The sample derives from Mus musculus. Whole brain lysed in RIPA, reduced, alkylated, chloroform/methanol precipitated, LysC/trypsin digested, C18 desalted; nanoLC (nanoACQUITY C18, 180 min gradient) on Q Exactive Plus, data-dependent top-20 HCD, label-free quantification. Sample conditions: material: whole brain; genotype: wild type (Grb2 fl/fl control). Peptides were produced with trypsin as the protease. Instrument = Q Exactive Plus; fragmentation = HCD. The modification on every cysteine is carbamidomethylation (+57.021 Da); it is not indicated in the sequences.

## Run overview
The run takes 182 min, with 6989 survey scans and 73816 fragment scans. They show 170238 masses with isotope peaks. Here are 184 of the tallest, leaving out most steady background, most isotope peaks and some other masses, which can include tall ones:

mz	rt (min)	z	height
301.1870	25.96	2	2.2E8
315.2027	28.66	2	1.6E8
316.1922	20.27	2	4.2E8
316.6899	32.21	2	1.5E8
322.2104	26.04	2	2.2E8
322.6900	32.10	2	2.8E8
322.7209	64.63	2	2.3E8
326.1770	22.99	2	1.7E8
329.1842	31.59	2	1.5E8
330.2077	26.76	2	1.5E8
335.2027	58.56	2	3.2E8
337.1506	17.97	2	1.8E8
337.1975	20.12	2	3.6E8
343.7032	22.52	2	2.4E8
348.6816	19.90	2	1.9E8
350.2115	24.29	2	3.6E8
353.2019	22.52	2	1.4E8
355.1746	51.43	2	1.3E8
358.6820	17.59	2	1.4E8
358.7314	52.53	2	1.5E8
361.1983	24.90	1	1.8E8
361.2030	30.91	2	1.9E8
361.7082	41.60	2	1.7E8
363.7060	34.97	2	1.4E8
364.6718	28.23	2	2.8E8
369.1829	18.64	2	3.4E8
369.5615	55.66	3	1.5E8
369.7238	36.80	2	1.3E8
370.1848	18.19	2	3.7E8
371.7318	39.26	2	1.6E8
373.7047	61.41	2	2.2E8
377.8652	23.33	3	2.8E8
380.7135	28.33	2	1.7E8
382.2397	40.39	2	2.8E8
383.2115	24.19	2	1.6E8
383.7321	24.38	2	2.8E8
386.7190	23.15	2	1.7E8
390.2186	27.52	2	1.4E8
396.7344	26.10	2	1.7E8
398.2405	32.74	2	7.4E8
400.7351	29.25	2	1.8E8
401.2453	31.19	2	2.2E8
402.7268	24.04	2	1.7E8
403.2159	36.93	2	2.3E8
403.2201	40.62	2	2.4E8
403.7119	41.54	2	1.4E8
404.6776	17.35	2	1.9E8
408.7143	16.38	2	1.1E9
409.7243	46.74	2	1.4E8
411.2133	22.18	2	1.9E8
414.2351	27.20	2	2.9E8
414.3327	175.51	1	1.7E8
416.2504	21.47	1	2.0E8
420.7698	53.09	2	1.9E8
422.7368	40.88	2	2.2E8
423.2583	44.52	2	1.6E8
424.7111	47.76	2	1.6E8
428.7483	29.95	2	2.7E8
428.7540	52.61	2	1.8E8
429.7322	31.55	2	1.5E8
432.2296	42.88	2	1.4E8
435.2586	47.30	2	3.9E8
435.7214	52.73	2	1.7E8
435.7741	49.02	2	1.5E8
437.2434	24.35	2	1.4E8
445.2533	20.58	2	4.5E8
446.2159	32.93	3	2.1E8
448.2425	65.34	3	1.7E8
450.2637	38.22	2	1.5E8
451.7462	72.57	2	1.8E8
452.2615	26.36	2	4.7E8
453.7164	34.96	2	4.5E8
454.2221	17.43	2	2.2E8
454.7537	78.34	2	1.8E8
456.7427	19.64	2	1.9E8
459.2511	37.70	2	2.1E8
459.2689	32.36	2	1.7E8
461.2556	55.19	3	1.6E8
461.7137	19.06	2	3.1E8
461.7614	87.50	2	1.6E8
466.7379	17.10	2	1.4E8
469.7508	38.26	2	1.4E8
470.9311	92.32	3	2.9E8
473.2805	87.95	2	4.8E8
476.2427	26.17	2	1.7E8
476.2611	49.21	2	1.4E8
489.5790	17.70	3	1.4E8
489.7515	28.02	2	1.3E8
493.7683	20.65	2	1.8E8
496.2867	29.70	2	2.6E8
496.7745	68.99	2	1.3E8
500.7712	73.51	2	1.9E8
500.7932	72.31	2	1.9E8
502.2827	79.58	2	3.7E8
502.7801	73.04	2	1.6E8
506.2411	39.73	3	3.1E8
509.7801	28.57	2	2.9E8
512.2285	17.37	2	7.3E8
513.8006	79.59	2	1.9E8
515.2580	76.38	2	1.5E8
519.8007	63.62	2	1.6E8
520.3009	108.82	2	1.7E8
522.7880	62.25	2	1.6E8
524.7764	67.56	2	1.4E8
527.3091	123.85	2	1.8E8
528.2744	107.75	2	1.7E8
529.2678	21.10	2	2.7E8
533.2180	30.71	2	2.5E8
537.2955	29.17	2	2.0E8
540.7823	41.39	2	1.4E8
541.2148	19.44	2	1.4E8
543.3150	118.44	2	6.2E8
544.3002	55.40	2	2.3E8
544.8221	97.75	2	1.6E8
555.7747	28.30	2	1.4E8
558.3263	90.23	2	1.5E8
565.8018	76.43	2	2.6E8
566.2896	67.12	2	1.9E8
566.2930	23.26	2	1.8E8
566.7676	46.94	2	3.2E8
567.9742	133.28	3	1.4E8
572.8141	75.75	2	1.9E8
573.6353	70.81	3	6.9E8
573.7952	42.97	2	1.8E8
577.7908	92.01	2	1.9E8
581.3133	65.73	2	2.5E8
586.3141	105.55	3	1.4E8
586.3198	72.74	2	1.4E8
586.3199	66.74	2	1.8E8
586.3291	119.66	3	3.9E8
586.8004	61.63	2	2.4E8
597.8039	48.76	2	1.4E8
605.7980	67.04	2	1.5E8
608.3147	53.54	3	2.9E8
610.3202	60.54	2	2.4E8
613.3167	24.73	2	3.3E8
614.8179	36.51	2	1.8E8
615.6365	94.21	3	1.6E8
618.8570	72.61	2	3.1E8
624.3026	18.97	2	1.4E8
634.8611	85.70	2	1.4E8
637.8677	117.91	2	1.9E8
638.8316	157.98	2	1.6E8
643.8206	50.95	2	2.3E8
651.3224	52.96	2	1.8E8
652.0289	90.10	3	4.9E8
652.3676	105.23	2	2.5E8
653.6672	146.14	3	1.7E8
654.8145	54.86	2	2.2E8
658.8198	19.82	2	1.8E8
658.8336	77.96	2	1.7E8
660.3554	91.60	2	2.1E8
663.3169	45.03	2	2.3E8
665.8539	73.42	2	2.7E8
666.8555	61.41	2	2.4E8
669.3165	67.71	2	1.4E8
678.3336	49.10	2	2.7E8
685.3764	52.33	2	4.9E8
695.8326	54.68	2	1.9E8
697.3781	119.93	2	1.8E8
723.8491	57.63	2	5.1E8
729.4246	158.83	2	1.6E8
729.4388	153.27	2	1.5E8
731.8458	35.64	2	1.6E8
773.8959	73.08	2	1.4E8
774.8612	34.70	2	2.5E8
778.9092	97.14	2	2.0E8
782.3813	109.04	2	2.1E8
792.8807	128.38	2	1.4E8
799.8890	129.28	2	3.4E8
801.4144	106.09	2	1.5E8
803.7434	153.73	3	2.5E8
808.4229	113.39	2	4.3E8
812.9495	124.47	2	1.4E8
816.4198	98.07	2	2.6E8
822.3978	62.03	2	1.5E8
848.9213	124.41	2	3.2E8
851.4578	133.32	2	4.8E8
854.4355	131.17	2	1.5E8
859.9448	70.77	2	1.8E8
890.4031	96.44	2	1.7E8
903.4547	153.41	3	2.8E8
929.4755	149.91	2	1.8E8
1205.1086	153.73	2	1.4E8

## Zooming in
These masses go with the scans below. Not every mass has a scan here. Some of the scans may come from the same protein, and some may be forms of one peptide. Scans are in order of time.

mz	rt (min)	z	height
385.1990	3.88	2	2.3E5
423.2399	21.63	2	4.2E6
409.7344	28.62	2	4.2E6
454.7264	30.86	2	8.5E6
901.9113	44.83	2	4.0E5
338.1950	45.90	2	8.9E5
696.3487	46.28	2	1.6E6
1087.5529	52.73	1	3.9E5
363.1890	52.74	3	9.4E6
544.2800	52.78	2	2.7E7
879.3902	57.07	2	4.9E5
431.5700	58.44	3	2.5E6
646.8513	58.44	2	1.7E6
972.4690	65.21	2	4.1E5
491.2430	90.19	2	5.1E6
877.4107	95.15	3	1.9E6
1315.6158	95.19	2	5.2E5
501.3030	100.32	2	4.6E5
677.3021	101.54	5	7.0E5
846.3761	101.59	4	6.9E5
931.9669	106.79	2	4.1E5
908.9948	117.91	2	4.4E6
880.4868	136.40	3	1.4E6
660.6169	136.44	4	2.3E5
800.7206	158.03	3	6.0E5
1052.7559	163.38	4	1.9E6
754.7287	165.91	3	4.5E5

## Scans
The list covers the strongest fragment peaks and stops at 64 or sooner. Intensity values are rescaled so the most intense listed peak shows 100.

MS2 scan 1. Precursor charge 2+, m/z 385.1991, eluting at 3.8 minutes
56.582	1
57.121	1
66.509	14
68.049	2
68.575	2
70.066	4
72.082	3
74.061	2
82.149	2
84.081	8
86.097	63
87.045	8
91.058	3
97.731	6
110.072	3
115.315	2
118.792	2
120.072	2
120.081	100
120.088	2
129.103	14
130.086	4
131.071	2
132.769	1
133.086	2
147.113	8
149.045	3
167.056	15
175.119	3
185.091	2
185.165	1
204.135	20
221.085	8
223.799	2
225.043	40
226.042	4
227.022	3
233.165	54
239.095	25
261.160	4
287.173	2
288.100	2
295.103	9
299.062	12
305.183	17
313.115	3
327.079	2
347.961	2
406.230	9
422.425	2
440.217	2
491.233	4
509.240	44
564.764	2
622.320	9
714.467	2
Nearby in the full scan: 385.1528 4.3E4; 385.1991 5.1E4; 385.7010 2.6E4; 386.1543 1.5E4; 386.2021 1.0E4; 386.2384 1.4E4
Call: unassigned

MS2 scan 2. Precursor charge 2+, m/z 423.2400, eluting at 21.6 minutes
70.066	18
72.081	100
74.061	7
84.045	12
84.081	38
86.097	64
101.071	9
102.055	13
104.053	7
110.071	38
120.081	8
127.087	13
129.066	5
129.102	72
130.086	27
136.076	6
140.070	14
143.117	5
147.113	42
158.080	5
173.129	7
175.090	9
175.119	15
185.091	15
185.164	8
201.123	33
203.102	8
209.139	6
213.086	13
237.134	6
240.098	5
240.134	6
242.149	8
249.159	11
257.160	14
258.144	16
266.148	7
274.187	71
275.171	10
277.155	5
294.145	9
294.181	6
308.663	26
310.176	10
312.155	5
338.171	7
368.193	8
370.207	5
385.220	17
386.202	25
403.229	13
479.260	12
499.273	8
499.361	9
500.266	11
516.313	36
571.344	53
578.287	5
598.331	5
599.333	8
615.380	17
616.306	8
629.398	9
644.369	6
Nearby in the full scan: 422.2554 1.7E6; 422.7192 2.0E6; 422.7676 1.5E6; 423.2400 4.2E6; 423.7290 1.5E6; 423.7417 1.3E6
Call: ETVLQQK [0.99]
Protein: Neuronal pentraxin-1 (Nptx1, Q62443)
Marked peaks: 147.11 = y1+; 275.17 = y2+; 403.23 = y3+; 516.31 = y4+; 615.38 = y5+; 129.10 = y1-H2O+; 130.09 = y1-NH3+; 257.16 = y2-H2O+; 258.14 = y2-NH3+; 385.22 = y3-H2O+; 386.20 = y3-NH3+; 213.09 = b2-H2O+; 312.16 = b3-H2O+; 102.06 = a1+; 203.10 = a2+; 370.21 = internal LQQ; 72.08 = immonium V; 74.06 = immonium T; 84.05 = immonium E-H2O; 84.08 = immonium K-NH3; 86.10 = immonium L/I; 101.07 = immonium Q

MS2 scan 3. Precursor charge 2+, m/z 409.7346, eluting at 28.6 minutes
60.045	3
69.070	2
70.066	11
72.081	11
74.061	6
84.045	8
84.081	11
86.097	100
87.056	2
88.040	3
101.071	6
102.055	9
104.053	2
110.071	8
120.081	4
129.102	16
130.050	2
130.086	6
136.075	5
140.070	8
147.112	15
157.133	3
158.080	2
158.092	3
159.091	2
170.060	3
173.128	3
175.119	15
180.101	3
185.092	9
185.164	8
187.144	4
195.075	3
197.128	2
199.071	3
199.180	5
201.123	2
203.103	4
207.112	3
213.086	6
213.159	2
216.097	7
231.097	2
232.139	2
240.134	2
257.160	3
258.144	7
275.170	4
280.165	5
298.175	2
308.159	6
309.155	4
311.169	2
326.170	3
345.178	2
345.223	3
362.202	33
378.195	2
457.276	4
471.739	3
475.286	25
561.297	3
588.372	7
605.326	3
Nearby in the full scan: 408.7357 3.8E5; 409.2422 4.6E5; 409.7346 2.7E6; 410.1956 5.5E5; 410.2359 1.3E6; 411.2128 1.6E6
Call: ETILSQK [0.99]
Protein: Neuronal pentraxin-1 (Nptx1, Q62443)
Marked peaks: 147.11 = y1+; 275.17 = y2+; 362.20 = y3+; 475.29 = y4+; 588.37 = y5+; 231.10 = b2+; 129.10 = y1-H2O+; 130.09 = y1-NH3+; 257.16 = y2-H2O+; 258.14 = y2-NH3+; 345.18 = y3-NH3+; 457.28 = y4-H2O+; 213.09 = b2-H2O+; 326.17 = b3-H2O+; 102.06 = a1+; 203.10 = a2+; 173.13 = internal LS-CO; 201.12 = internal LS; 216.10 = internal SQ; 60.05 = immonium S; 74.06 = immonium T; 84.05 = immonium E-H2O; 84.08 = immonium K-NH3; 86.10 = immonium L/I; 101.07 = immonium Q

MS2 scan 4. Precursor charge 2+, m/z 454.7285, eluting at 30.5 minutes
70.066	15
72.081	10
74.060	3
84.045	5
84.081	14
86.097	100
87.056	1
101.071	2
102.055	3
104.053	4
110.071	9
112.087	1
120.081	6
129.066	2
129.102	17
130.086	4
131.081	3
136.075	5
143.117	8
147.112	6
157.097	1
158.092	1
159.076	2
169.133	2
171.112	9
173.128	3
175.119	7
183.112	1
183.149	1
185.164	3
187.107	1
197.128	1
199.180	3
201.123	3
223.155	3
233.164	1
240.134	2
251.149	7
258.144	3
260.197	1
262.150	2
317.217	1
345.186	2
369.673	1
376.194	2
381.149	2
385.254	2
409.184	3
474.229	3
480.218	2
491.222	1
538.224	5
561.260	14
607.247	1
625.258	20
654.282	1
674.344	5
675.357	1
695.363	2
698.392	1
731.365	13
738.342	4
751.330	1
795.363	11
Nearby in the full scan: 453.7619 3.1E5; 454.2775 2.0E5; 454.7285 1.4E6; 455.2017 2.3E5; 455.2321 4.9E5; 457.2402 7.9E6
Call: LGLSEM[+15.9949]SR [0.99]
Protein: Calretinin (Calb2, Q08331)
Marked peaks: 175.12 = y1+; 262.15 = y2+; 409.18 = y3+; 538.22 = y4+; 625.26 = y5+; 738.34 = y6+; 369.67 = y6++; 795.36 = y7+; 171.11 = b2+; 158.09 = y1-NH3+; 345.19 = y3-CH4SO+; 474.23 = y4-CH4SO+; 561.26 = y5-CH4SO+; 607.25 = y5-H2O+; 674.34 = y6-CH4SO+; 731.37 = y7-CH4SO+; 143.12 = a2+; 173.13 = internal LS-CO; 183.11 = internal LS-H2O; 201.12 = internal LS; 240.13 = internal GLS-H2O; 258.14 = internal GLS; 84.05 = immonium E-H2O; 86.10 = immonium L/I; 102.06 = immonium E; 104.05 = immonium M; 112.09 = immonium R-NH3

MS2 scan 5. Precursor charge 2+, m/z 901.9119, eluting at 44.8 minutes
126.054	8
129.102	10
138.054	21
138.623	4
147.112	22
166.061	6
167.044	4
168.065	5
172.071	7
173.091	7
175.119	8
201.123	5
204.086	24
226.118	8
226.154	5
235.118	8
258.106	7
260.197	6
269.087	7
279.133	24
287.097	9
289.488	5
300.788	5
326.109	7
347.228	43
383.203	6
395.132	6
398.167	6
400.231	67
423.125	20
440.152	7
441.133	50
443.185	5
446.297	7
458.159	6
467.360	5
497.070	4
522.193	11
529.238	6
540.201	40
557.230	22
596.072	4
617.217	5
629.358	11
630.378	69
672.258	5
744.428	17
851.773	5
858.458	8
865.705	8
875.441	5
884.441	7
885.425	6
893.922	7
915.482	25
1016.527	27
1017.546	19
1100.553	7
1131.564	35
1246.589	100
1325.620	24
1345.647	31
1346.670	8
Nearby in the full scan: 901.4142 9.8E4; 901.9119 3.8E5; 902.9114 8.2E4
Call: GGGDGNVDDTGNNPSVSLK [0.99]
Protein: Transcriptional regulator ATRX (Atrx, Q61687)
Marked peaks: 147.11 = y1+; 260.20 = y2+; 347.23 = y3+; 446.30 = y4+; 630.38 = y6+; 744.43 = y7+; 858.46 = y8+; 915.48 = y9+; 1016.53 = y10+; 1131.56 = y11+; 1246.59 = y12+; 1345.65 = y13+; 172.07 = b3+; 287.10 = b4+; 458.16 = b6+; 557.23 = b7+; 672.26 = b8+; 129.10 = y1-H2O+; 269.09 = b4-H2O+; 326.11 = b5-H2O+; 440.15 = b6-H2O+; 441.13 = b6-NH3+; 540.20 = b7-NH3+; 529.24 = a7+; 201.12 = internal SL

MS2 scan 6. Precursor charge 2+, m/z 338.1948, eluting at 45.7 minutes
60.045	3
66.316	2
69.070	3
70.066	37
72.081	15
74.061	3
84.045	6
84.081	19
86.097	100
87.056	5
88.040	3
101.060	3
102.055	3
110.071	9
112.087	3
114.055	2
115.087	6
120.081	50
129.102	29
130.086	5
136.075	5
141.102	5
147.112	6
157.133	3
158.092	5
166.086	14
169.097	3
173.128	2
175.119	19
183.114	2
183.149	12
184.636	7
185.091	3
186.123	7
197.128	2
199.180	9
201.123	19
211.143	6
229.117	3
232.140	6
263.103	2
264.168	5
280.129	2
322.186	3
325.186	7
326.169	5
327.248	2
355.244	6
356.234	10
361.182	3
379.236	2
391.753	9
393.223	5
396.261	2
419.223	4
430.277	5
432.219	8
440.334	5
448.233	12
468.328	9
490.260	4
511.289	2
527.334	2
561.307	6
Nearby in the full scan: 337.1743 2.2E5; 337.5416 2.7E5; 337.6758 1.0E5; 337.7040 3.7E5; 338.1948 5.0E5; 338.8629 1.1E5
Call: none found

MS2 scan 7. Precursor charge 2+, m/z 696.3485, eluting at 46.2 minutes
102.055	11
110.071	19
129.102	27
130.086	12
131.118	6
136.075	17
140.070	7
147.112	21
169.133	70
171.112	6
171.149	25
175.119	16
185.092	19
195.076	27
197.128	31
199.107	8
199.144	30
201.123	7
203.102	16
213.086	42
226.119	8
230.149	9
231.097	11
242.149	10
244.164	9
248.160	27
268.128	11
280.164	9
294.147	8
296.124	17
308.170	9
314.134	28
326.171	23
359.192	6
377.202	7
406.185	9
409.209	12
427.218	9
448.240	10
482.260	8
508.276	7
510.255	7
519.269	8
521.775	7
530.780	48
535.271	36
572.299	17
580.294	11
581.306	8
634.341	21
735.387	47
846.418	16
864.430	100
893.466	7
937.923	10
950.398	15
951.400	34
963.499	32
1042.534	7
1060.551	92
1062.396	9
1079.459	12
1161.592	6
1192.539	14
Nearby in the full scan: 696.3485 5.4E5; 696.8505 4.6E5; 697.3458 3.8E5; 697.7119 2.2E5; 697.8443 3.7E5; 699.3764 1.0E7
Call: ETTPVETVSAETK [0.99]
Protein: Centrosomal protein of 170 kDa protein B (Cep170b, Q80U49)
Marked peaks: 147.11 = y1+; 248.16 = y2+; 377.20 = y3+; 448.24 = y4+; 535.27 = y5+; 634.34 = y6+; 735.39 = y7+; 864.43 = y8+; 963.50 = y9+; 1060.55 = y10+; 530.78 = y10++; 1161.59 = y11+; 581.31 = y11++; 231.10 = b2+; 129.10 = y1-H2O+; 130.09 = y1-NH3+; 230.15 = y2-H2O+; 359.19 = y3-H2O+; 846.42 = y8-H2O+; 1042.53 = y10-H2O+; 521.78 = y10-H2O++; 572.30 = y11-H2O++; 213.09 = b2-H2O+; 314.13 = b3-H2O+; 510.26 = b5-H2O+; 102.06 = a1+; 203.10 = a2+; 169.13 = internal PV-CO; 171.11 = internal TP-CO; 197.13 = internal PV; 199.11 = internal TP; 201.12 = internal TV; 326.17 = internal PVE; 427.22 = internal TPVE

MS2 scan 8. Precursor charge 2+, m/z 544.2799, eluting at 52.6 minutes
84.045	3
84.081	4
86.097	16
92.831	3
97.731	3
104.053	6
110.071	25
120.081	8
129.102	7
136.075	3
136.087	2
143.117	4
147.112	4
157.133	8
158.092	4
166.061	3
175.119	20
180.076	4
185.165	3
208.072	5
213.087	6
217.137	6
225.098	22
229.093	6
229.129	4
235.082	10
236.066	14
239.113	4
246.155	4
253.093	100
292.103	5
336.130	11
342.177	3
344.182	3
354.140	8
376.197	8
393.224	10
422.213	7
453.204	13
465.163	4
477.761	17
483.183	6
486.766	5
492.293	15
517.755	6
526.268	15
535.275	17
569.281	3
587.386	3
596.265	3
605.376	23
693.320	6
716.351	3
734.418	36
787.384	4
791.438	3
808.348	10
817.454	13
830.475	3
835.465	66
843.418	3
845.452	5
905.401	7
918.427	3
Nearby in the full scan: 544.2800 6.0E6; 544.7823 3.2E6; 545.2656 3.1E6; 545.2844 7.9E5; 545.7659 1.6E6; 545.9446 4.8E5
Call: DHTEIVFAR [0.99]
Protein: Sodium/potassium-transporting ATPase subunit alpha-2 (Atp1a2, Q6PIE5)
Marked peaks: 175.12 = y1+; 246.16 = y2+; 393.22 = y3+; 492.29 = y4+; 605.38 = y5+; 734.42 = y6+; 835.47 = y7+; 486.77 = y8++; 253.09 = b2+; 354.14 = b3+; 483.18 = b4+; 596.27 = b5+; 158.09 = y1-NH3+; 229.13 = y2-NH3+; 376.20 = y3-NH3+; 817.45 = y7-H2O+; 477.76 = y8-H2O++; 235.08 = b2-H2O+; 336.13 = b3-H2O+; 225.10 = a2+; 535.28 = prec-H2O++; 239.11 = internal HT; 344.18 = internal TEI; 84.05 = immonium E-H2O; 86.10 = immonium L/I; 110.07 = immonium H; 120.08 = immonium F

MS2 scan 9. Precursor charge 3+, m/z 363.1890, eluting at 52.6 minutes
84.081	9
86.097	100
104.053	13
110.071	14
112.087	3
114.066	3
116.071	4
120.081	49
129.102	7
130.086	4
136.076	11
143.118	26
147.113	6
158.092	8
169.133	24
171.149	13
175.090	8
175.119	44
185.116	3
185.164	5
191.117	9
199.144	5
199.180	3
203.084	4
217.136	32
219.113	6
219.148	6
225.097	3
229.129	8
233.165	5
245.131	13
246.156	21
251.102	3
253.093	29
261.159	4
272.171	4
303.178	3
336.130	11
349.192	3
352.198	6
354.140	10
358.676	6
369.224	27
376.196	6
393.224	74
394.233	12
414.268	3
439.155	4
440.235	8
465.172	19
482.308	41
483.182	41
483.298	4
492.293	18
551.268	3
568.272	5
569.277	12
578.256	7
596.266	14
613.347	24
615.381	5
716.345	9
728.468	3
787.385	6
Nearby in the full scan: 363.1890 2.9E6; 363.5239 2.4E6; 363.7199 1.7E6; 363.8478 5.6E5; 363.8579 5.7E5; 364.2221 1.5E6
The same neutral mass as scan 8, in a different charge state and at about the same time. Shared peaks include that scan's b2+, b3+, b4+, b5+, y1+, y2+, y3+ and y4+.
Call: DHTEIVFAR [0.99]
Protein: Sodium/potassium-transporting ATPase subunit alpha-2 (Atp1a2, Q6PIE5)
Marked peaks: 175.12 = y1+; 246.16 = y2+; 393.22 = y3+; 492.29 = y4+; 253.09 = b2+; 354.14 = b3+; 483.18 = b4+; 596.27 = b5+; 158.09 = y1-NH3+; 229.13 = y2-NH3+; 376.20 = y3-NH3+; 336.13 = b3-H2O+; 465.17 = b4-H2O+; 578.26 = b5-H2O+; 225.10 = a2+; 568.27 = a5+; 191.12 = internal FA-CO; 219.11 = internal FA; 86.10 = immonium L/I; 110.07 = immonium H; 112.09 = immonium R-NH3; 120.08 = immonium F

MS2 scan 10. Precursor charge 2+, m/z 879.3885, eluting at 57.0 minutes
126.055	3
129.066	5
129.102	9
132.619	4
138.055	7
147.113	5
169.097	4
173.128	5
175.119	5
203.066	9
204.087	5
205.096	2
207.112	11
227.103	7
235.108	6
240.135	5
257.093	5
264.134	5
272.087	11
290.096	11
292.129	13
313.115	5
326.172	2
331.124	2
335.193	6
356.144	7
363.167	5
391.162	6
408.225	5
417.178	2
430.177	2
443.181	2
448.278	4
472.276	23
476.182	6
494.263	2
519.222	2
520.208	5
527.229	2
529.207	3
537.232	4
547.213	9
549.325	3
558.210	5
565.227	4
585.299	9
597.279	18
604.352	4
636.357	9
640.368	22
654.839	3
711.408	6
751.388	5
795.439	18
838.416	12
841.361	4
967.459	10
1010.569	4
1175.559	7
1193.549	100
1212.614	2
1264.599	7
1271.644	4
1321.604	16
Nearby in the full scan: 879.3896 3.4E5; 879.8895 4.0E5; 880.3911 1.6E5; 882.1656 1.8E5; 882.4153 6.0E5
Call: SDSFGAPEESDSTLSTK [0.99]
Protein: NAC-alpha domain-containing protein 1 (Nacad, Q5SWP3)
Marked peaks: 147.11 = y1+; 335.19 = y3+; 448.28 = y4+; 549.33 = y5+; 636.36 = y6+; 751.39 = y7+; 838.42 = y8+; 967.46 = y9+; 1193.55 = y11+; 597.28 = y11++; 1264.60 = y12+; 1321.60 = y13+; 203.07 = b2+; 290.10 = b3+; 565.23 = b6+; 129.10 = y1-H2O+; 1175.56 = y11-H2O+; 272.09 = b3-H2O+; 476.18 = b5-H2O+; 547.21 = b6-H2O+; 537.23 = a6+; 129.07 = internal GA; 169.10 = internal AP; 205.10 = internal FG; 207.11 = internal SF-CO; 227.10 = internal PE; 235.11 = internal SF; 292.13 = internal SFG; 356.14 = internal PEE; 363.17 = internal SFGA; 443.18 = internal PEES

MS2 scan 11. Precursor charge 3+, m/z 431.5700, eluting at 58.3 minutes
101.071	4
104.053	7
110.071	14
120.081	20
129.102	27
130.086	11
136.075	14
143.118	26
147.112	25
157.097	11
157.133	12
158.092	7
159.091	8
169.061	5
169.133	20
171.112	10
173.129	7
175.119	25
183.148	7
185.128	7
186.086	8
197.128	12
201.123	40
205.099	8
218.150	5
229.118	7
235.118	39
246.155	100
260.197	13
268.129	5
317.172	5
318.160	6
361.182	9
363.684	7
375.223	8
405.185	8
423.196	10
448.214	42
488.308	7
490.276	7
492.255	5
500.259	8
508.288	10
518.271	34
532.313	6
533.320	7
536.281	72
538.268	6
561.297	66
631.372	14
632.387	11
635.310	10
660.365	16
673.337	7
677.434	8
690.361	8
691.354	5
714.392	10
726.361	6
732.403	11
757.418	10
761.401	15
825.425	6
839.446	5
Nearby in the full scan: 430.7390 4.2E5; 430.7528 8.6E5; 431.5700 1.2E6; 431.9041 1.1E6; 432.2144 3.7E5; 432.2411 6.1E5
Call: HPSTLPVISDAR [0.99]
Protein: Actin-binding protein WASF1 (Wasf1, Q8R5H6)
Marked peaks: 175.12 = y1+; 246.16 = y2+; 361.18 = y3+; 448.21 = y4+; 561.30 = y5+; 660.37 = y6+; 757.42 = y7+; 235.12 = b2+; 423.20 = b4+; 536.28 = b5+; 317.17 = b6++; 732.40 = b7+; 158.09 = y1-NH3+; 405.19 = b4-H2O+; 518.27 = b5-H2O+; 714.39 = b7-H2O+; 508.29 = a5+; 169.13 = internal PV-CO; 173.13 = internal IS-CO; 197.13 = internal PV; 201.12 = internal IS; 110.07 = immonium H

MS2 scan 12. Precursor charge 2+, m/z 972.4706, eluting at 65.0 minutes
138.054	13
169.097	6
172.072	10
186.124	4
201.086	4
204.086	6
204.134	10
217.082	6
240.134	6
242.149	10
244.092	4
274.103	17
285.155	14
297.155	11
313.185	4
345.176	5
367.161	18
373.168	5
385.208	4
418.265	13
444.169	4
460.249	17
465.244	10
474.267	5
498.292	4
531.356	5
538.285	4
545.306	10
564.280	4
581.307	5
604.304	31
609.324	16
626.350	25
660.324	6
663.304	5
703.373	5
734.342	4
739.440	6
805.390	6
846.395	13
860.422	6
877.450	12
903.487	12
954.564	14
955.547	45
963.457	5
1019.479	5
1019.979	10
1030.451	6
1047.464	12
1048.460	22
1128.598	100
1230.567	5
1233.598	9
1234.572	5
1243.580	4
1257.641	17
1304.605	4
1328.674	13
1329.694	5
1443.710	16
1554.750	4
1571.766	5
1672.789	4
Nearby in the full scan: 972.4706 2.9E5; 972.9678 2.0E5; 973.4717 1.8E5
Call: SEGVQDAEPQSLVGSPSTR [0.99]
Protein: Rho guanine nucleotide exchange factor 12 (Arhgef12, Q8R4H2)
Marked peaks: 460.25 = y4+; 604.30 = y6+; 703.37 = y7+; 903.49 = y9+; 1128.60 = y11+; 1257.64 = y12+; 1328.67 = y13+; 1443.71 = y14+; 1571.77 = y15+; 217.08 = b2+; 274.10 = b3+; 373.17 = b4+; 1554.75 = y15-NH3+; 345.18 = a4+; 963.46 = prec-H2O++; 285.16 = internal GVQ; 444.17 = internal QDAE

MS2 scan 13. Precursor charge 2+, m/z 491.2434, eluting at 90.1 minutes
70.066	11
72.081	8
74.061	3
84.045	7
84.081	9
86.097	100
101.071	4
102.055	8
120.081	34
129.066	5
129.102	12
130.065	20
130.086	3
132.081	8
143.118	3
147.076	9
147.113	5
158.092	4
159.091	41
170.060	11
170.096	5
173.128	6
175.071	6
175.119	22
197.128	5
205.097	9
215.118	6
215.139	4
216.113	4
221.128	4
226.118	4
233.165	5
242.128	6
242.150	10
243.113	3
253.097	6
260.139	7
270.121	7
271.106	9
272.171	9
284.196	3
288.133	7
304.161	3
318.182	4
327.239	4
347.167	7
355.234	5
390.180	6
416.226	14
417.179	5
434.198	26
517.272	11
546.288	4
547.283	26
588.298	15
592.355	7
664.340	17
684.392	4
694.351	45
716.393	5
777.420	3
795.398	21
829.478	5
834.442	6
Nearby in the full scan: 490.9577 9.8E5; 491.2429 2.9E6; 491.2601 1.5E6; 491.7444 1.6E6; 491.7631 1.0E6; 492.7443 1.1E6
Call: WTFLSGDR [0.99]
Protein: Brevican core protein (Bcan, Q61361)
Marked peaks: 175.12 = y1+; 347.17 = y3+; 434.20 = y4+; 547.28 = y5+; 694.35 = y6+; 795.40 = y7+; 288.13 = b2+; 158.09 = y1-NH3+; 270.12 = b2-H2O+; 260.14 = a2+; 74.06 = immonium T; 86.10 = immonium L/I; 120.08 = immonium F; 159.09 = immonium W

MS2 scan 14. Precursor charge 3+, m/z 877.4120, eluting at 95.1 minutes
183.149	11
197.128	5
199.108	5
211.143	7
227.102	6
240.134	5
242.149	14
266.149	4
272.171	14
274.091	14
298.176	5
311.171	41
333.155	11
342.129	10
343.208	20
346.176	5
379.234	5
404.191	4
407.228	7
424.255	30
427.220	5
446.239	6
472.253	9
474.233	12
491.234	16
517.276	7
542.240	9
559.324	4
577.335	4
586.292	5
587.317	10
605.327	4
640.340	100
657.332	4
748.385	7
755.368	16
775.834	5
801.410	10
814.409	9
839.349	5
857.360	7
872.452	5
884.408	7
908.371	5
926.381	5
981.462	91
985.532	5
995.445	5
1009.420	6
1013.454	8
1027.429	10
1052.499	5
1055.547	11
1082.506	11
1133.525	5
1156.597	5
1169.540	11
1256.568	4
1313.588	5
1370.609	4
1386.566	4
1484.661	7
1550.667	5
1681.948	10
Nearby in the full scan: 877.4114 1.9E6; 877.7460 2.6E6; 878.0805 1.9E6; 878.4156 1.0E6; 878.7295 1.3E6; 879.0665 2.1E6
Call: GAIYSIPISEDGGGGSSTPEDPAEAPR [0.99]
Protein: Brevican core protein (Bcan, Q61361)
Marked peaks: 272.17 = y2+; 343.21 = y3+; 472.25 = y4+; 640.34 = y6+; 755.37 = y7+; 884.41 = y8+; 981.46 = y9+; 491.23 = y9++; 1082.51 = y10+; 1169.54 = y11+; 1256.57 = y12+; 1313.59 = y13+; 1370.61 = y14+; 1484.66 = y16+; 1013.45 = y21++; 242.15 = b3+; 605.33 = b6+; 474.23 = b5-H2O+; 587.32 = b6-H2O+; 577.34 = a6+; 183.15 = internal IP-CO; 199.11 = internal TP; 211.14 = internal IP; 227.10 = internal PE; 298.18 = internal SIP; 342.13 = internal PED; 427.22 = internal PISE; 542.24 = internal PISED

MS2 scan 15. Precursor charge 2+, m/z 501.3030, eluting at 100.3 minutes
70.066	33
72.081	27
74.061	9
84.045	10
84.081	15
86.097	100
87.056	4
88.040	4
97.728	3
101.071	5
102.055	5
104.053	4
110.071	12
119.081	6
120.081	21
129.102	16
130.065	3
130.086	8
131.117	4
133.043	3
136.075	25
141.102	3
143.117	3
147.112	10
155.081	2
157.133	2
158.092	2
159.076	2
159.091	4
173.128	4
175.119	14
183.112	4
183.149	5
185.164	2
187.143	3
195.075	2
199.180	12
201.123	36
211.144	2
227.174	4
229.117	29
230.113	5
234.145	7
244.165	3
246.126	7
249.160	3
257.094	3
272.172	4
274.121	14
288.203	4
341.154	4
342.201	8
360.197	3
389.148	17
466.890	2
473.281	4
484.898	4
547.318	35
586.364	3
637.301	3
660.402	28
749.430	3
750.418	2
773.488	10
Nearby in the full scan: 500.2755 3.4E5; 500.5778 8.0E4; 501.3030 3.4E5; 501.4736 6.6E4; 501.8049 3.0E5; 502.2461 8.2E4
Call: DLLLGTTLR [0.98]
Protein: Ubiquitin carboxyl-terminal hydrolase 8 (Usp8, Q80U87)
Marked peaks: 175.12 = y1+; 288.20 = y2+; 547.32 = y5+; 660.40 = y6+; 773.49 = y7+; 229.12 = b2+; 342.20 = b3+; 158.09 = y1-NH3+; 88.04 = a1+; 201.12 = a2+; 159.08 = internal GT; 199.18 = internal LL-CO; 227.17 = internal LL; 74.06 = immonium T; 86.10 = immonium L/I

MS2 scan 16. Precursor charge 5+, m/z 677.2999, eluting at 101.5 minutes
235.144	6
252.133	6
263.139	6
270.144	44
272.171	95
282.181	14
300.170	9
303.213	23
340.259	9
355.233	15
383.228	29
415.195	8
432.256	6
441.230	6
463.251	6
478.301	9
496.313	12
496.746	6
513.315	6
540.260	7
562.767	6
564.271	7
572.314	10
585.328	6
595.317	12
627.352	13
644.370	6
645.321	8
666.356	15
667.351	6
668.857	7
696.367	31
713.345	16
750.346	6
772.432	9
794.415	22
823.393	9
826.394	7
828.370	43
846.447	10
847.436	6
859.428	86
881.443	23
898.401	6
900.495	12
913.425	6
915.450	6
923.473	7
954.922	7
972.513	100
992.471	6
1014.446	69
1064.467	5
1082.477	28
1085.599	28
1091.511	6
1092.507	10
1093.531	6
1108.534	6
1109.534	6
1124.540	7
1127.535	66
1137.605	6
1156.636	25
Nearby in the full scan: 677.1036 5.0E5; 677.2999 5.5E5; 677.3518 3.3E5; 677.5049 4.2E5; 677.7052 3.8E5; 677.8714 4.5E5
Call: MTVAHMWFDN[+0.9840]QIHEADTTEDQSGATFDKR [0.35]; or MTVAHMWFDNQ[+0.9840]IHEADTTEDQSGATFDKR [0.10]; or MTVAHMWFDNQIHEADTTEDQSGATFDKR via the M+1 peak [0.05]
Protein: Sodium/potassium-transporting ATPase subunit alpha-2 (Atp1a2, Q6PIE5), if the peptide is right
Marked peaks (best match): 303.21 = y2+; 666.36 = y5+; 794.42 = y7+; 881.44 = y8+; 441.23 = y8++; 1124.54 = y10+; 562.77 = y10++; 540.26 = b5+; 992.47 = y9-NH3+; 496.75 = y9-NH3++

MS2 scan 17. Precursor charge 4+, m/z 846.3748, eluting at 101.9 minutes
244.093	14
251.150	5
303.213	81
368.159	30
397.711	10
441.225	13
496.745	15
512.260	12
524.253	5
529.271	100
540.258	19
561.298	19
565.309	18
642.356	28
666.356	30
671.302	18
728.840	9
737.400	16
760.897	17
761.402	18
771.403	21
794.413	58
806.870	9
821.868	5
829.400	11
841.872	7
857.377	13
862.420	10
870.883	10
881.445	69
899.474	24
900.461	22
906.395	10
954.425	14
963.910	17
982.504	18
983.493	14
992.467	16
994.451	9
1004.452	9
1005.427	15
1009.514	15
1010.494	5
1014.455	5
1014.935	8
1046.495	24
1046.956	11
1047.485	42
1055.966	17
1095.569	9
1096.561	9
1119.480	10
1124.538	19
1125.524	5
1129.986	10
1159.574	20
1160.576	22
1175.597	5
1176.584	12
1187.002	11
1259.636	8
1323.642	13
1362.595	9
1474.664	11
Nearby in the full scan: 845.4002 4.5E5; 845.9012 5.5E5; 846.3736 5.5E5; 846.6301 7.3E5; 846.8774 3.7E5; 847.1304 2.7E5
Call: MTVAHMWFDNQIHEADTTEDQ[+0.9840]SGATFDKR [0.65]; or MTVAHMWFDNQIHEADTTEDQSGATFDKR via the M+1 peak [0.30]
Protein: Sodium/potassium-transporting ATPase subunit alpha-2 (Atp1a2, Q6PIE5)
Marked peaks (best match): 303.21 = y2+; 565.31 = y4+; 666.36 = y5+; 737.40 = y6+; 794.41 = y7+; 397.71 = y7++; 881.45 = y8+; 441.23 = y8++; 1010.49 = y9+; 1125.52 = y10+; 728.84 = y13++; 821.87 = y15++; 540.26 = b5+; 671.30 = b6+; 857.38 = b7+; 1004.45 = b8+; 1119.48 = b9+; 1474.66 = b12+; 870.88 = b14++; 906.40 = b15++; 963.91 = b16++; 1014.46 = b17++; 1187.00 = b20++; 992.47 = y9-H2O+; 496.75 = y9-H2O++; 1005.43 = b17-H2O++; 1055.97 = b18-H2O++; 841.87 = prec-H2O++++; 251.15 = internal IH

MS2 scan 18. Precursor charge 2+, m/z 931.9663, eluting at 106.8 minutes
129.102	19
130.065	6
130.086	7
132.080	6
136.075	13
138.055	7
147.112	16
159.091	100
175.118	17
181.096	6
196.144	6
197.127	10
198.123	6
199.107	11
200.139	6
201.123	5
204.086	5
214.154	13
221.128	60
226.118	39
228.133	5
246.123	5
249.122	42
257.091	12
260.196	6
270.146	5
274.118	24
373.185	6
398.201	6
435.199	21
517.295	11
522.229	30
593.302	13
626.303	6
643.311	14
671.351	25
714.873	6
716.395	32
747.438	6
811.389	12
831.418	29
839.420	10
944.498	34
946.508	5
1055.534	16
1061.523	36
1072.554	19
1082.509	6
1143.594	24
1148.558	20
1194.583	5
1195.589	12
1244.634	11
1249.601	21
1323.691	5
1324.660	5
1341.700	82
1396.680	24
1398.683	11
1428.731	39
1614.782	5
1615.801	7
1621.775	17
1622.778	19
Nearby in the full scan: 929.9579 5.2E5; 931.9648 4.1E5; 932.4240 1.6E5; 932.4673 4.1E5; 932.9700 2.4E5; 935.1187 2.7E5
Call: TFWSPTAQLDAQQEIK [0.99]
Protein: WD repeat-containing protein 41 (Wdr41, Q3UDP0)
Marked peaks: 147.11 = y1+; 260.20 = y2+; 517.30 = y4+; 716.40 = y6+; 831.42 = y7+; 944.50 = y8+; 1072.55 = y9+; 1143.59 = y10+; 1244.63 = y11+; 1341.70 = y12+; 671.35 = y12++; 1428.73 = y13+; 714.87 = y13++; 1614.78 = y14+; 249.12 = b2+; 435.20 = b3+; 522.23 = b4+; 129.10 = y1-H2O+; 130.09 = y1-NH3+; 1055.53 = y9-NH3+; 1323.69 = y12-H2O+; 1324.66 = y12-NH3+; 221.13 = a2+; 181.10 = internal PT-H2O; 199.11 = internal PT; 246.12 = internal WS-CO; 274.12 = internal WS; 398.20 = internal PTAQ; 159.09 = immonium W

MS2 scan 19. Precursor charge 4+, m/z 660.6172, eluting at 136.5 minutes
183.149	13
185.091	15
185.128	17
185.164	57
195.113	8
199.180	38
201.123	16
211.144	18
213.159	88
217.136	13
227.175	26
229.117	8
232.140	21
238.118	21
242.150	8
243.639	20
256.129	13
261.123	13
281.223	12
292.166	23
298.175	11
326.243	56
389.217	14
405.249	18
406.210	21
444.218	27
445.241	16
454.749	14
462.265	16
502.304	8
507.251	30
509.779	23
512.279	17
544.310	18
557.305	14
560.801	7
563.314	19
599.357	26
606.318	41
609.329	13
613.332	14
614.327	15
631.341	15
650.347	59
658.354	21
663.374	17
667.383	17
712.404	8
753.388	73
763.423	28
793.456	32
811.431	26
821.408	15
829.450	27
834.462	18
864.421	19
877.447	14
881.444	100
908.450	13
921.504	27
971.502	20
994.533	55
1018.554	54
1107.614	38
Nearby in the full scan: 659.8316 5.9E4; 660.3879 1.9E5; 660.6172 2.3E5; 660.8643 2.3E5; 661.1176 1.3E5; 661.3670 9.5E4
Call: TPVFVSPTPPPPPPPLPSALSTSSLR [0.99]
Protein: Actin-binding protein WASF1 (Wasf1, Q8R5H6)
Marked peaks: 462.27 = y4+; 563.31 = y5+; 650.35 = y6+; 763.42 = y7+; 834.46 = y8+; 921.50 = y9+; 1018.55 = y10+; 509.78 = y10++; 663.37 = y13++; 298.18 = b3+; 445.24 = b4+; 544.31 = b5+; 631.34 = b6+; 829.45 = b8+; 613.33 = b6-H2O+; 811.43 = b8-H2O+; 238.12 = internal PSA-H2O; 256.13 = internal PSA; 292.17 = internal PPP; 389.22 = internal PPPP; 405.25 = internal PPPL; 502.30 = internal PPPPL; 599.36 = internal PPPPPL
Probably co-isolated: VLLLQFVTGSSR/2 at m/z 660.39, with 213.16 = b2+; 326.24 = b3+; 507.25 = y5+; 606.32 = y6+; 753.39 = y7+; 881.44 = y8+; 994.53 = y9+; 1107.61 = y10+

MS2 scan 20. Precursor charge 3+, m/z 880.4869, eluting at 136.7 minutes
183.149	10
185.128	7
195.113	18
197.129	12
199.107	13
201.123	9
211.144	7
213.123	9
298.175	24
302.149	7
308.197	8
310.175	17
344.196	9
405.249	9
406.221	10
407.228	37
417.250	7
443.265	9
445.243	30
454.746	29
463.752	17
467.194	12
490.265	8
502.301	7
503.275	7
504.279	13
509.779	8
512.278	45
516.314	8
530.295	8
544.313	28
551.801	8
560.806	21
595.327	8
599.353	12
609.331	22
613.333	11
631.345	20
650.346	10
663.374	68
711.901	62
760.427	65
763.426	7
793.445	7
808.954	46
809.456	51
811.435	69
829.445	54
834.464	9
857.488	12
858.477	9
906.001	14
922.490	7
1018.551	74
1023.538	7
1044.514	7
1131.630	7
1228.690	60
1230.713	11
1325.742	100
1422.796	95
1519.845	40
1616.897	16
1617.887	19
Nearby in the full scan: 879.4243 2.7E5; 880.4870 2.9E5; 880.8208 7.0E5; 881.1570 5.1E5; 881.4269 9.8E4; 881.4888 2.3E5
The same neutral mass as scan 19, at another charge and at about the same time. The peaks in common include scan 19's b6+, b8+, y6+, y7+, y8+, y10+, y10++ and y13++.
Call: TPVFVSPTPPPPPPPLPSALSTSSLR [0.90]; or PTVFVSPTPPPPPPPLPSALSTSSLR [0.10]
Protein: Actin-binding protein WASF1 (Wasf1, Q8R5H6)
Marked peaks (best match): 650.35 = y6+; 763.43 = y7+; 834.46 = y8+; 1018.55 = y10+; 509.78 = y10++; 1131.63 = y11+; 1228.69 = y12+; 1325.74 = y13+; 663.37 = y13++; 1422.80 = y14+; 711.90 = y14++; 1519.85 = y15+; 760.43 = y15++; 1616.90 = y16+; 808.95 = y16++; 857.49 = y17++; 906.00 = y18++; 199.11 = b2+; 298.18 = b3+; 445.24 = b4+; 544.31 = b5+; 631.35 = b6+; 829.45 = b8+; 613.33 = b6-H2O+; 811.44 = b8-H2O+; 417.25 = a4+; 516.31 = a5+; 183.15 = internal PL-CO; 185.13 = internal AL; 195.11 = internal PP; 197.13 = internal PV; 201.12 = internal LS; 211.14 = internal PL; 308.20 = internal PPL; 344.20 = internal PVF; 405.25 = internal PPPL; 443.27 = internal PVFV; 490.27 = internal PTPPP; 502.30 = internal PPPPL; 530.30 = internal PVFVS; 599.35 = internal PPPPPL; 809.46 = y16++ M+1; 1617.89 = y16+ M+1

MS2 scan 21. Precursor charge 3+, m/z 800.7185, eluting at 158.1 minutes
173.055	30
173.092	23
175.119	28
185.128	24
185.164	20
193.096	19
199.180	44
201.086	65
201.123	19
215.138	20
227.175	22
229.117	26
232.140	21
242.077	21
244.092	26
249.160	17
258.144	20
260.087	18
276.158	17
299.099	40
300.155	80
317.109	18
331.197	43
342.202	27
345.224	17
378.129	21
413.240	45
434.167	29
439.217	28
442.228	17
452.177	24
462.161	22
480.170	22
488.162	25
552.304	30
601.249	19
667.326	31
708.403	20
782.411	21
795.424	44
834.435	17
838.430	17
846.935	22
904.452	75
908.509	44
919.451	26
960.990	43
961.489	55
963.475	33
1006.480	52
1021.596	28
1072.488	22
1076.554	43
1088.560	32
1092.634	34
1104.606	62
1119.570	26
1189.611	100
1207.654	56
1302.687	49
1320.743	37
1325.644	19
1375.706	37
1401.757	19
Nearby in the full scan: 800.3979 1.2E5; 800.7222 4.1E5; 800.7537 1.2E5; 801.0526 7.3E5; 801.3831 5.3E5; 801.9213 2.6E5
Call: DGSGYIDENELDALLKDLYEK [0.99]
Protein: Calretinin (Calb2, Q08331)
Marked peaks: 276.16 = y2+; 439.22 = y3+; 552.30 = y4+; 667.33 = y5+; 795.42 = y6+; 908.51 = y7+; 1021.60 = y8+; 1092.63 = y9+; 1207.65 = y10+; 1320.74 = y11+; 782.41 = y13++; 846.94 = y14++; 904.45 = y15++; 960.99 = y16++; 173.06 = b2+; 260.09 = b3+; 317.11 = b4+; 480.17 = b5+; 258.14 = y2-H2O+; 838.43 = y14-NH3++; 242.08 = b3-H2O+; 299.10 = b4-H2O+; 462.16 = b5-H2O+; 452.18 = a5+; 300.16 = internal LDA; 413.24 = internal LDAL; 488.16 = internal DENE; 961.49 = y16++ M+1

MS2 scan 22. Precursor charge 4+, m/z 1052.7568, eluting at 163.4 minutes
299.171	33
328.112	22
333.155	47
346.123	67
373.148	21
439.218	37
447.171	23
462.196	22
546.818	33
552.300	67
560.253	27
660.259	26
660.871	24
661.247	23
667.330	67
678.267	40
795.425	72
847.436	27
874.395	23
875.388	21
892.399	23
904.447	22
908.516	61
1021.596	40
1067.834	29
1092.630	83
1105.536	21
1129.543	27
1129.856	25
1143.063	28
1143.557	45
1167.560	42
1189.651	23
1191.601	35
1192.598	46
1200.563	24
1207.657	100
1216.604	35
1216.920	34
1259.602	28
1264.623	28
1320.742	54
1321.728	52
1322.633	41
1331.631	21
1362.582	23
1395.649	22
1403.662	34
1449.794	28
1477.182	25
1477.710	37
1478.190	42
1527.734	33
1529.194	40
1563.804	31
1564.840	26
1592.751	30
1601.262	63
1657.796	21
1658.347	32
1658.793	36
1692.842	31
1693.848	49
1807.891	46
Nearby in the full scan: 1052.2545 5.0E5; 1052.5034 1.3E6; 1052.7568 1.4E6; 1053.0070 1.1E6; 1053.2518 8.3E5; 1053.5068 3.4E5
Call: LTSEEFNAIFTFYDKDGSGYIDENELDALLKDLYEK via the M+2 peak [0.99]
Protein: Calretinin (Calb2, Q08331)
Marked peaks: 439.22 = y3+; 552.30 = y4+; 667.33 = y5+; 795.43 = y6+; 908.52 = y7+; 1021.60 = y8+; 1092.63 = y9+; 546.82 = y9++; 1207.66 = y10+; 1320.74 = y11+; 660.87 = y11++; 1449.79 = y12+; 1563.80 = y13+; 1692.84 = y14+; 1807.89 = y15+; 904.45 = y15++; 1143.06 = y20++; 1200.56 = y21++; 1264.62 = y22++; 1403.66 = y24++; 1477.18 = y25++; 1527.73 = y26++; 1601.26 = y27++; 1067.83 = y27+++; 1657.80 = y28++; 1105.54 = y28+++; 560.25 = b5+; 892.40 = b8+; 1189.65 = y10-H2O+; 1592.75 = y27-NH3++; 874.40 = b8-H2O+; 875.39 = b8-NH3+; 299.17 = internal NAI; 328.11 = internal SEE-H2O; 333.16 = internal FNA; 346.12 = internal SEE; 447.17 = internal TSEE; 462.20 = internal EFNA; 1143.56 = y20++ M+1; 1693.85 = y14+ M+1

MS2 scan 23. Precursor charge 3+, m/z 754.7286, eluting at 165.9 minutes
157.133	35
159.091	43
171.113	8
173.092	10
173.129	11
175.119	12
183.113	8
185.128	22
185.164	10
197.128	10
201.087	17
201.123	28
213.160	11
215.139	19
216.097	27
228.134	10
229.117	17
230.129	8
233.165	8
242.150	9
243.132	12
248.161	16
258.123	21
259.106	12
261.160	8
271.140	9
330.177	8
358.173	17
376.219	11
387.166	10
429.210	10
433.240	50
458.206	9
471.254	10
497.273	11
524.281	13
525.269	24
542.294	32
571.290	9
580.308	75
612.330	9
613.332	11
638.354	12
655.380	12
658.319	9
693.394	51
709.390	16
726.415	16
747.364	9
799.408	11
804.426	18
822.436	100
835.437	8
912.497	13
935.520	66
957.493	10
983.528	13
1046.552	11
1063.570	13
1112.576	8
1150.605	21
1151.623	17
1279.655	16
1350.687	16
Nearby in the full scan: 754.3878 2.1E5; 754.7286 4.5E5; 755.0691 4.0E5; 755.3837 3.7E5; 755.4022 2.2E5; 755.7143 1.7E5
Call: ALSGNVIAWAESQIEIFGGATK [0.99]
Protein: Neuronal pentraxin-1 (Nptx1, Q62443)
Marked peaks: 248.16 = y2+; 376.22 = y4+; 433.24 = y5+; 580.31 = y6+; 693.39 = y7+; 822.44 = y8+; 935.52 = y9+; 1063.57 = y10+; 1150.61 = y11+; 1279.66 = y12+; 1350.69 = y13+; 185.13 = b2+; 542.29 = b6+; 655.38 = b7+; 726.42 = b8+; 912.50 = b9+; 983.53 = b10+; 1112.58 = b11+; 804.43 = y8-H2O+; 1046.55 = y10-NH3+; 524.28 = b6-H2O+; 525.27 = b6-NH3+; 638.35 = b7-NH3+; 709.39 = b8-NH3+; 157.13 = a2+; 173.09 = internal AT; 173.13 = internal LS-CO; 183.11 = internal LS-H2O; 185.16 = internal VI-CO; 201.09 = internal AE; 201.12 = internal LS; 213.16 = internal VI; 215.14 = internal IE-CO; 216.10 = internal SQ; 230.13 = internal AW-CO; 233.17 = internal IF-CO; 242.15 = internal QI; 243.13 = internal IE; 258.12 = internal AW; 259.11 = internal SGN; 261.16 = internal IF; 271.14 = internal GNV; 358.17 = internal SGNV; 387.17 = internal WAE; 458.21 = internal AWAE; 159.09 = immonium W

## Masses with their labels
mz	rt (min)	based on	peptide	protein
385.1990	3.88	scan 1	not assigned	-
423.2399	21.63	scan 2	ETVLQQK	Nptx1
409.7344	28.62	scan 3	ETILSQK	Nptx1
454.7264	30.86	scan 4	LGLSEM[+15.9949]SR	Calb2
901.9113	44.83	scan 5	GGGDGNVDDTGNNPSVSLK	Atrx
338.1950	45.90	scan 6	not assigned	-
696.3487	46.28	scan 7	ETTPVETVSAETK	Cep170b
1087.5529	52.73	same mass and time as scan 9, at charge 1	DHTEIVFAR	Atp1a2
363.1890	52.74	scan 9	DHTEIVFAR	Atp1a2
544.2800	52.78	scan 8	DHTEIVFAR	Atp1a2
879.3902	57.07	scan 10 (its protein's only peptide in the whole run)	SDSFGAPEESDSTLSTK	Nacad (rests on one peptide)
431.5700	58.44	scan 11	HPSTLPVISDAR	Wasf1
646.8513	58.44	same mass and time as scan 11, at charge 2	HPSTLPVISDAR	Wasf1
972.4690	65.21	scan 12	SEGVQDAEPQSLVGSPSTR	Arhgef12
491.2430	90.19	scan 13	WTFLSGDR	Bcan
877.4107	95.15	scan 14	GAIYSIPISEDGGGGSSTPEDPAEAPR	Bcan
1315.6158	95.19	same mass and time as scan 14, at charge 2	GAIYSIPISEDGGGGSSTPEDPAEAPR	Bcan
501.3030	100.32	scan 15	DLLLGTTLR	Usp8
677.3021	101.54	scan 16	MTVAHMWFDN[+0.9840]QIHEADTTEDQSGATFDKR (only a guess)	Atp1a2, if the peptide is right
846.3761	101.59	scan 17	MTVAHMWFDNQIHEADTTEDQ[+0.9840]SGATFDKR (uncertain)	Atp1a2
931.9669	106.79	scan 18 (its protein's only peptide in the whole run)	TFWSPTAQLDAQQEIK	Wdr41 (rests on one peptide)
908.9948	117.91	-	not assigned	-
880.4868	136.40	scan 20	TPVFVSPTPPPPPPPLPSALSTSSLR	Wasf1
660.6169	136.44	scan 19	TPVFVSPTPPPPPPPLPSALSTSSLR	Wasf1
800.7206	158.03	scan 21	DGSGYIDENELDALLKDLYEK	Calb2
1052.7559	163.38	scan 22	LTSEEFNAIFTFYDKDGSGYIDENELDALLKDLYEK via the M+2 peak	Calb2
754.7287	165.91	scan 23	ALSGNVIAWAESQIEIFGGATK	Nptx1

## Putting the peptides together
- Scans 2, 3 and 23: 3 peptides of Neuronal pentraxin-1 (Nptx1, Q62443). These scans cover residues 63-76 and 401-422 of its 432 residues.
- Scans 4, 21 and 22: 3 peptides of Calretinin (Calb2, Q08331). These scans cover residues 171-178 and 195-230 of its 271 residues.
- Scans 8, 9 and 17: 2 peptides of Sodium/potassium-transporting ATPase subunit alpha-2 (Atp1a2, Q6PIE5). These scans cover residues 384-412 and 681-689 of its 1020 residues. Scan 16 may belong here too.
- Scans 11, 19 and 20: 2 peptides of Actin-binding protein WASF1 (Wasf1, Q8R5H6). These scans cover residues 316-341 and 487-498 of its 559 residues.
- Scans 13 and 14: 2 peptides of Brevican core protein (Bcan, Q61361). These scans cover residues 78-85 and 398-424 of its 883 residues.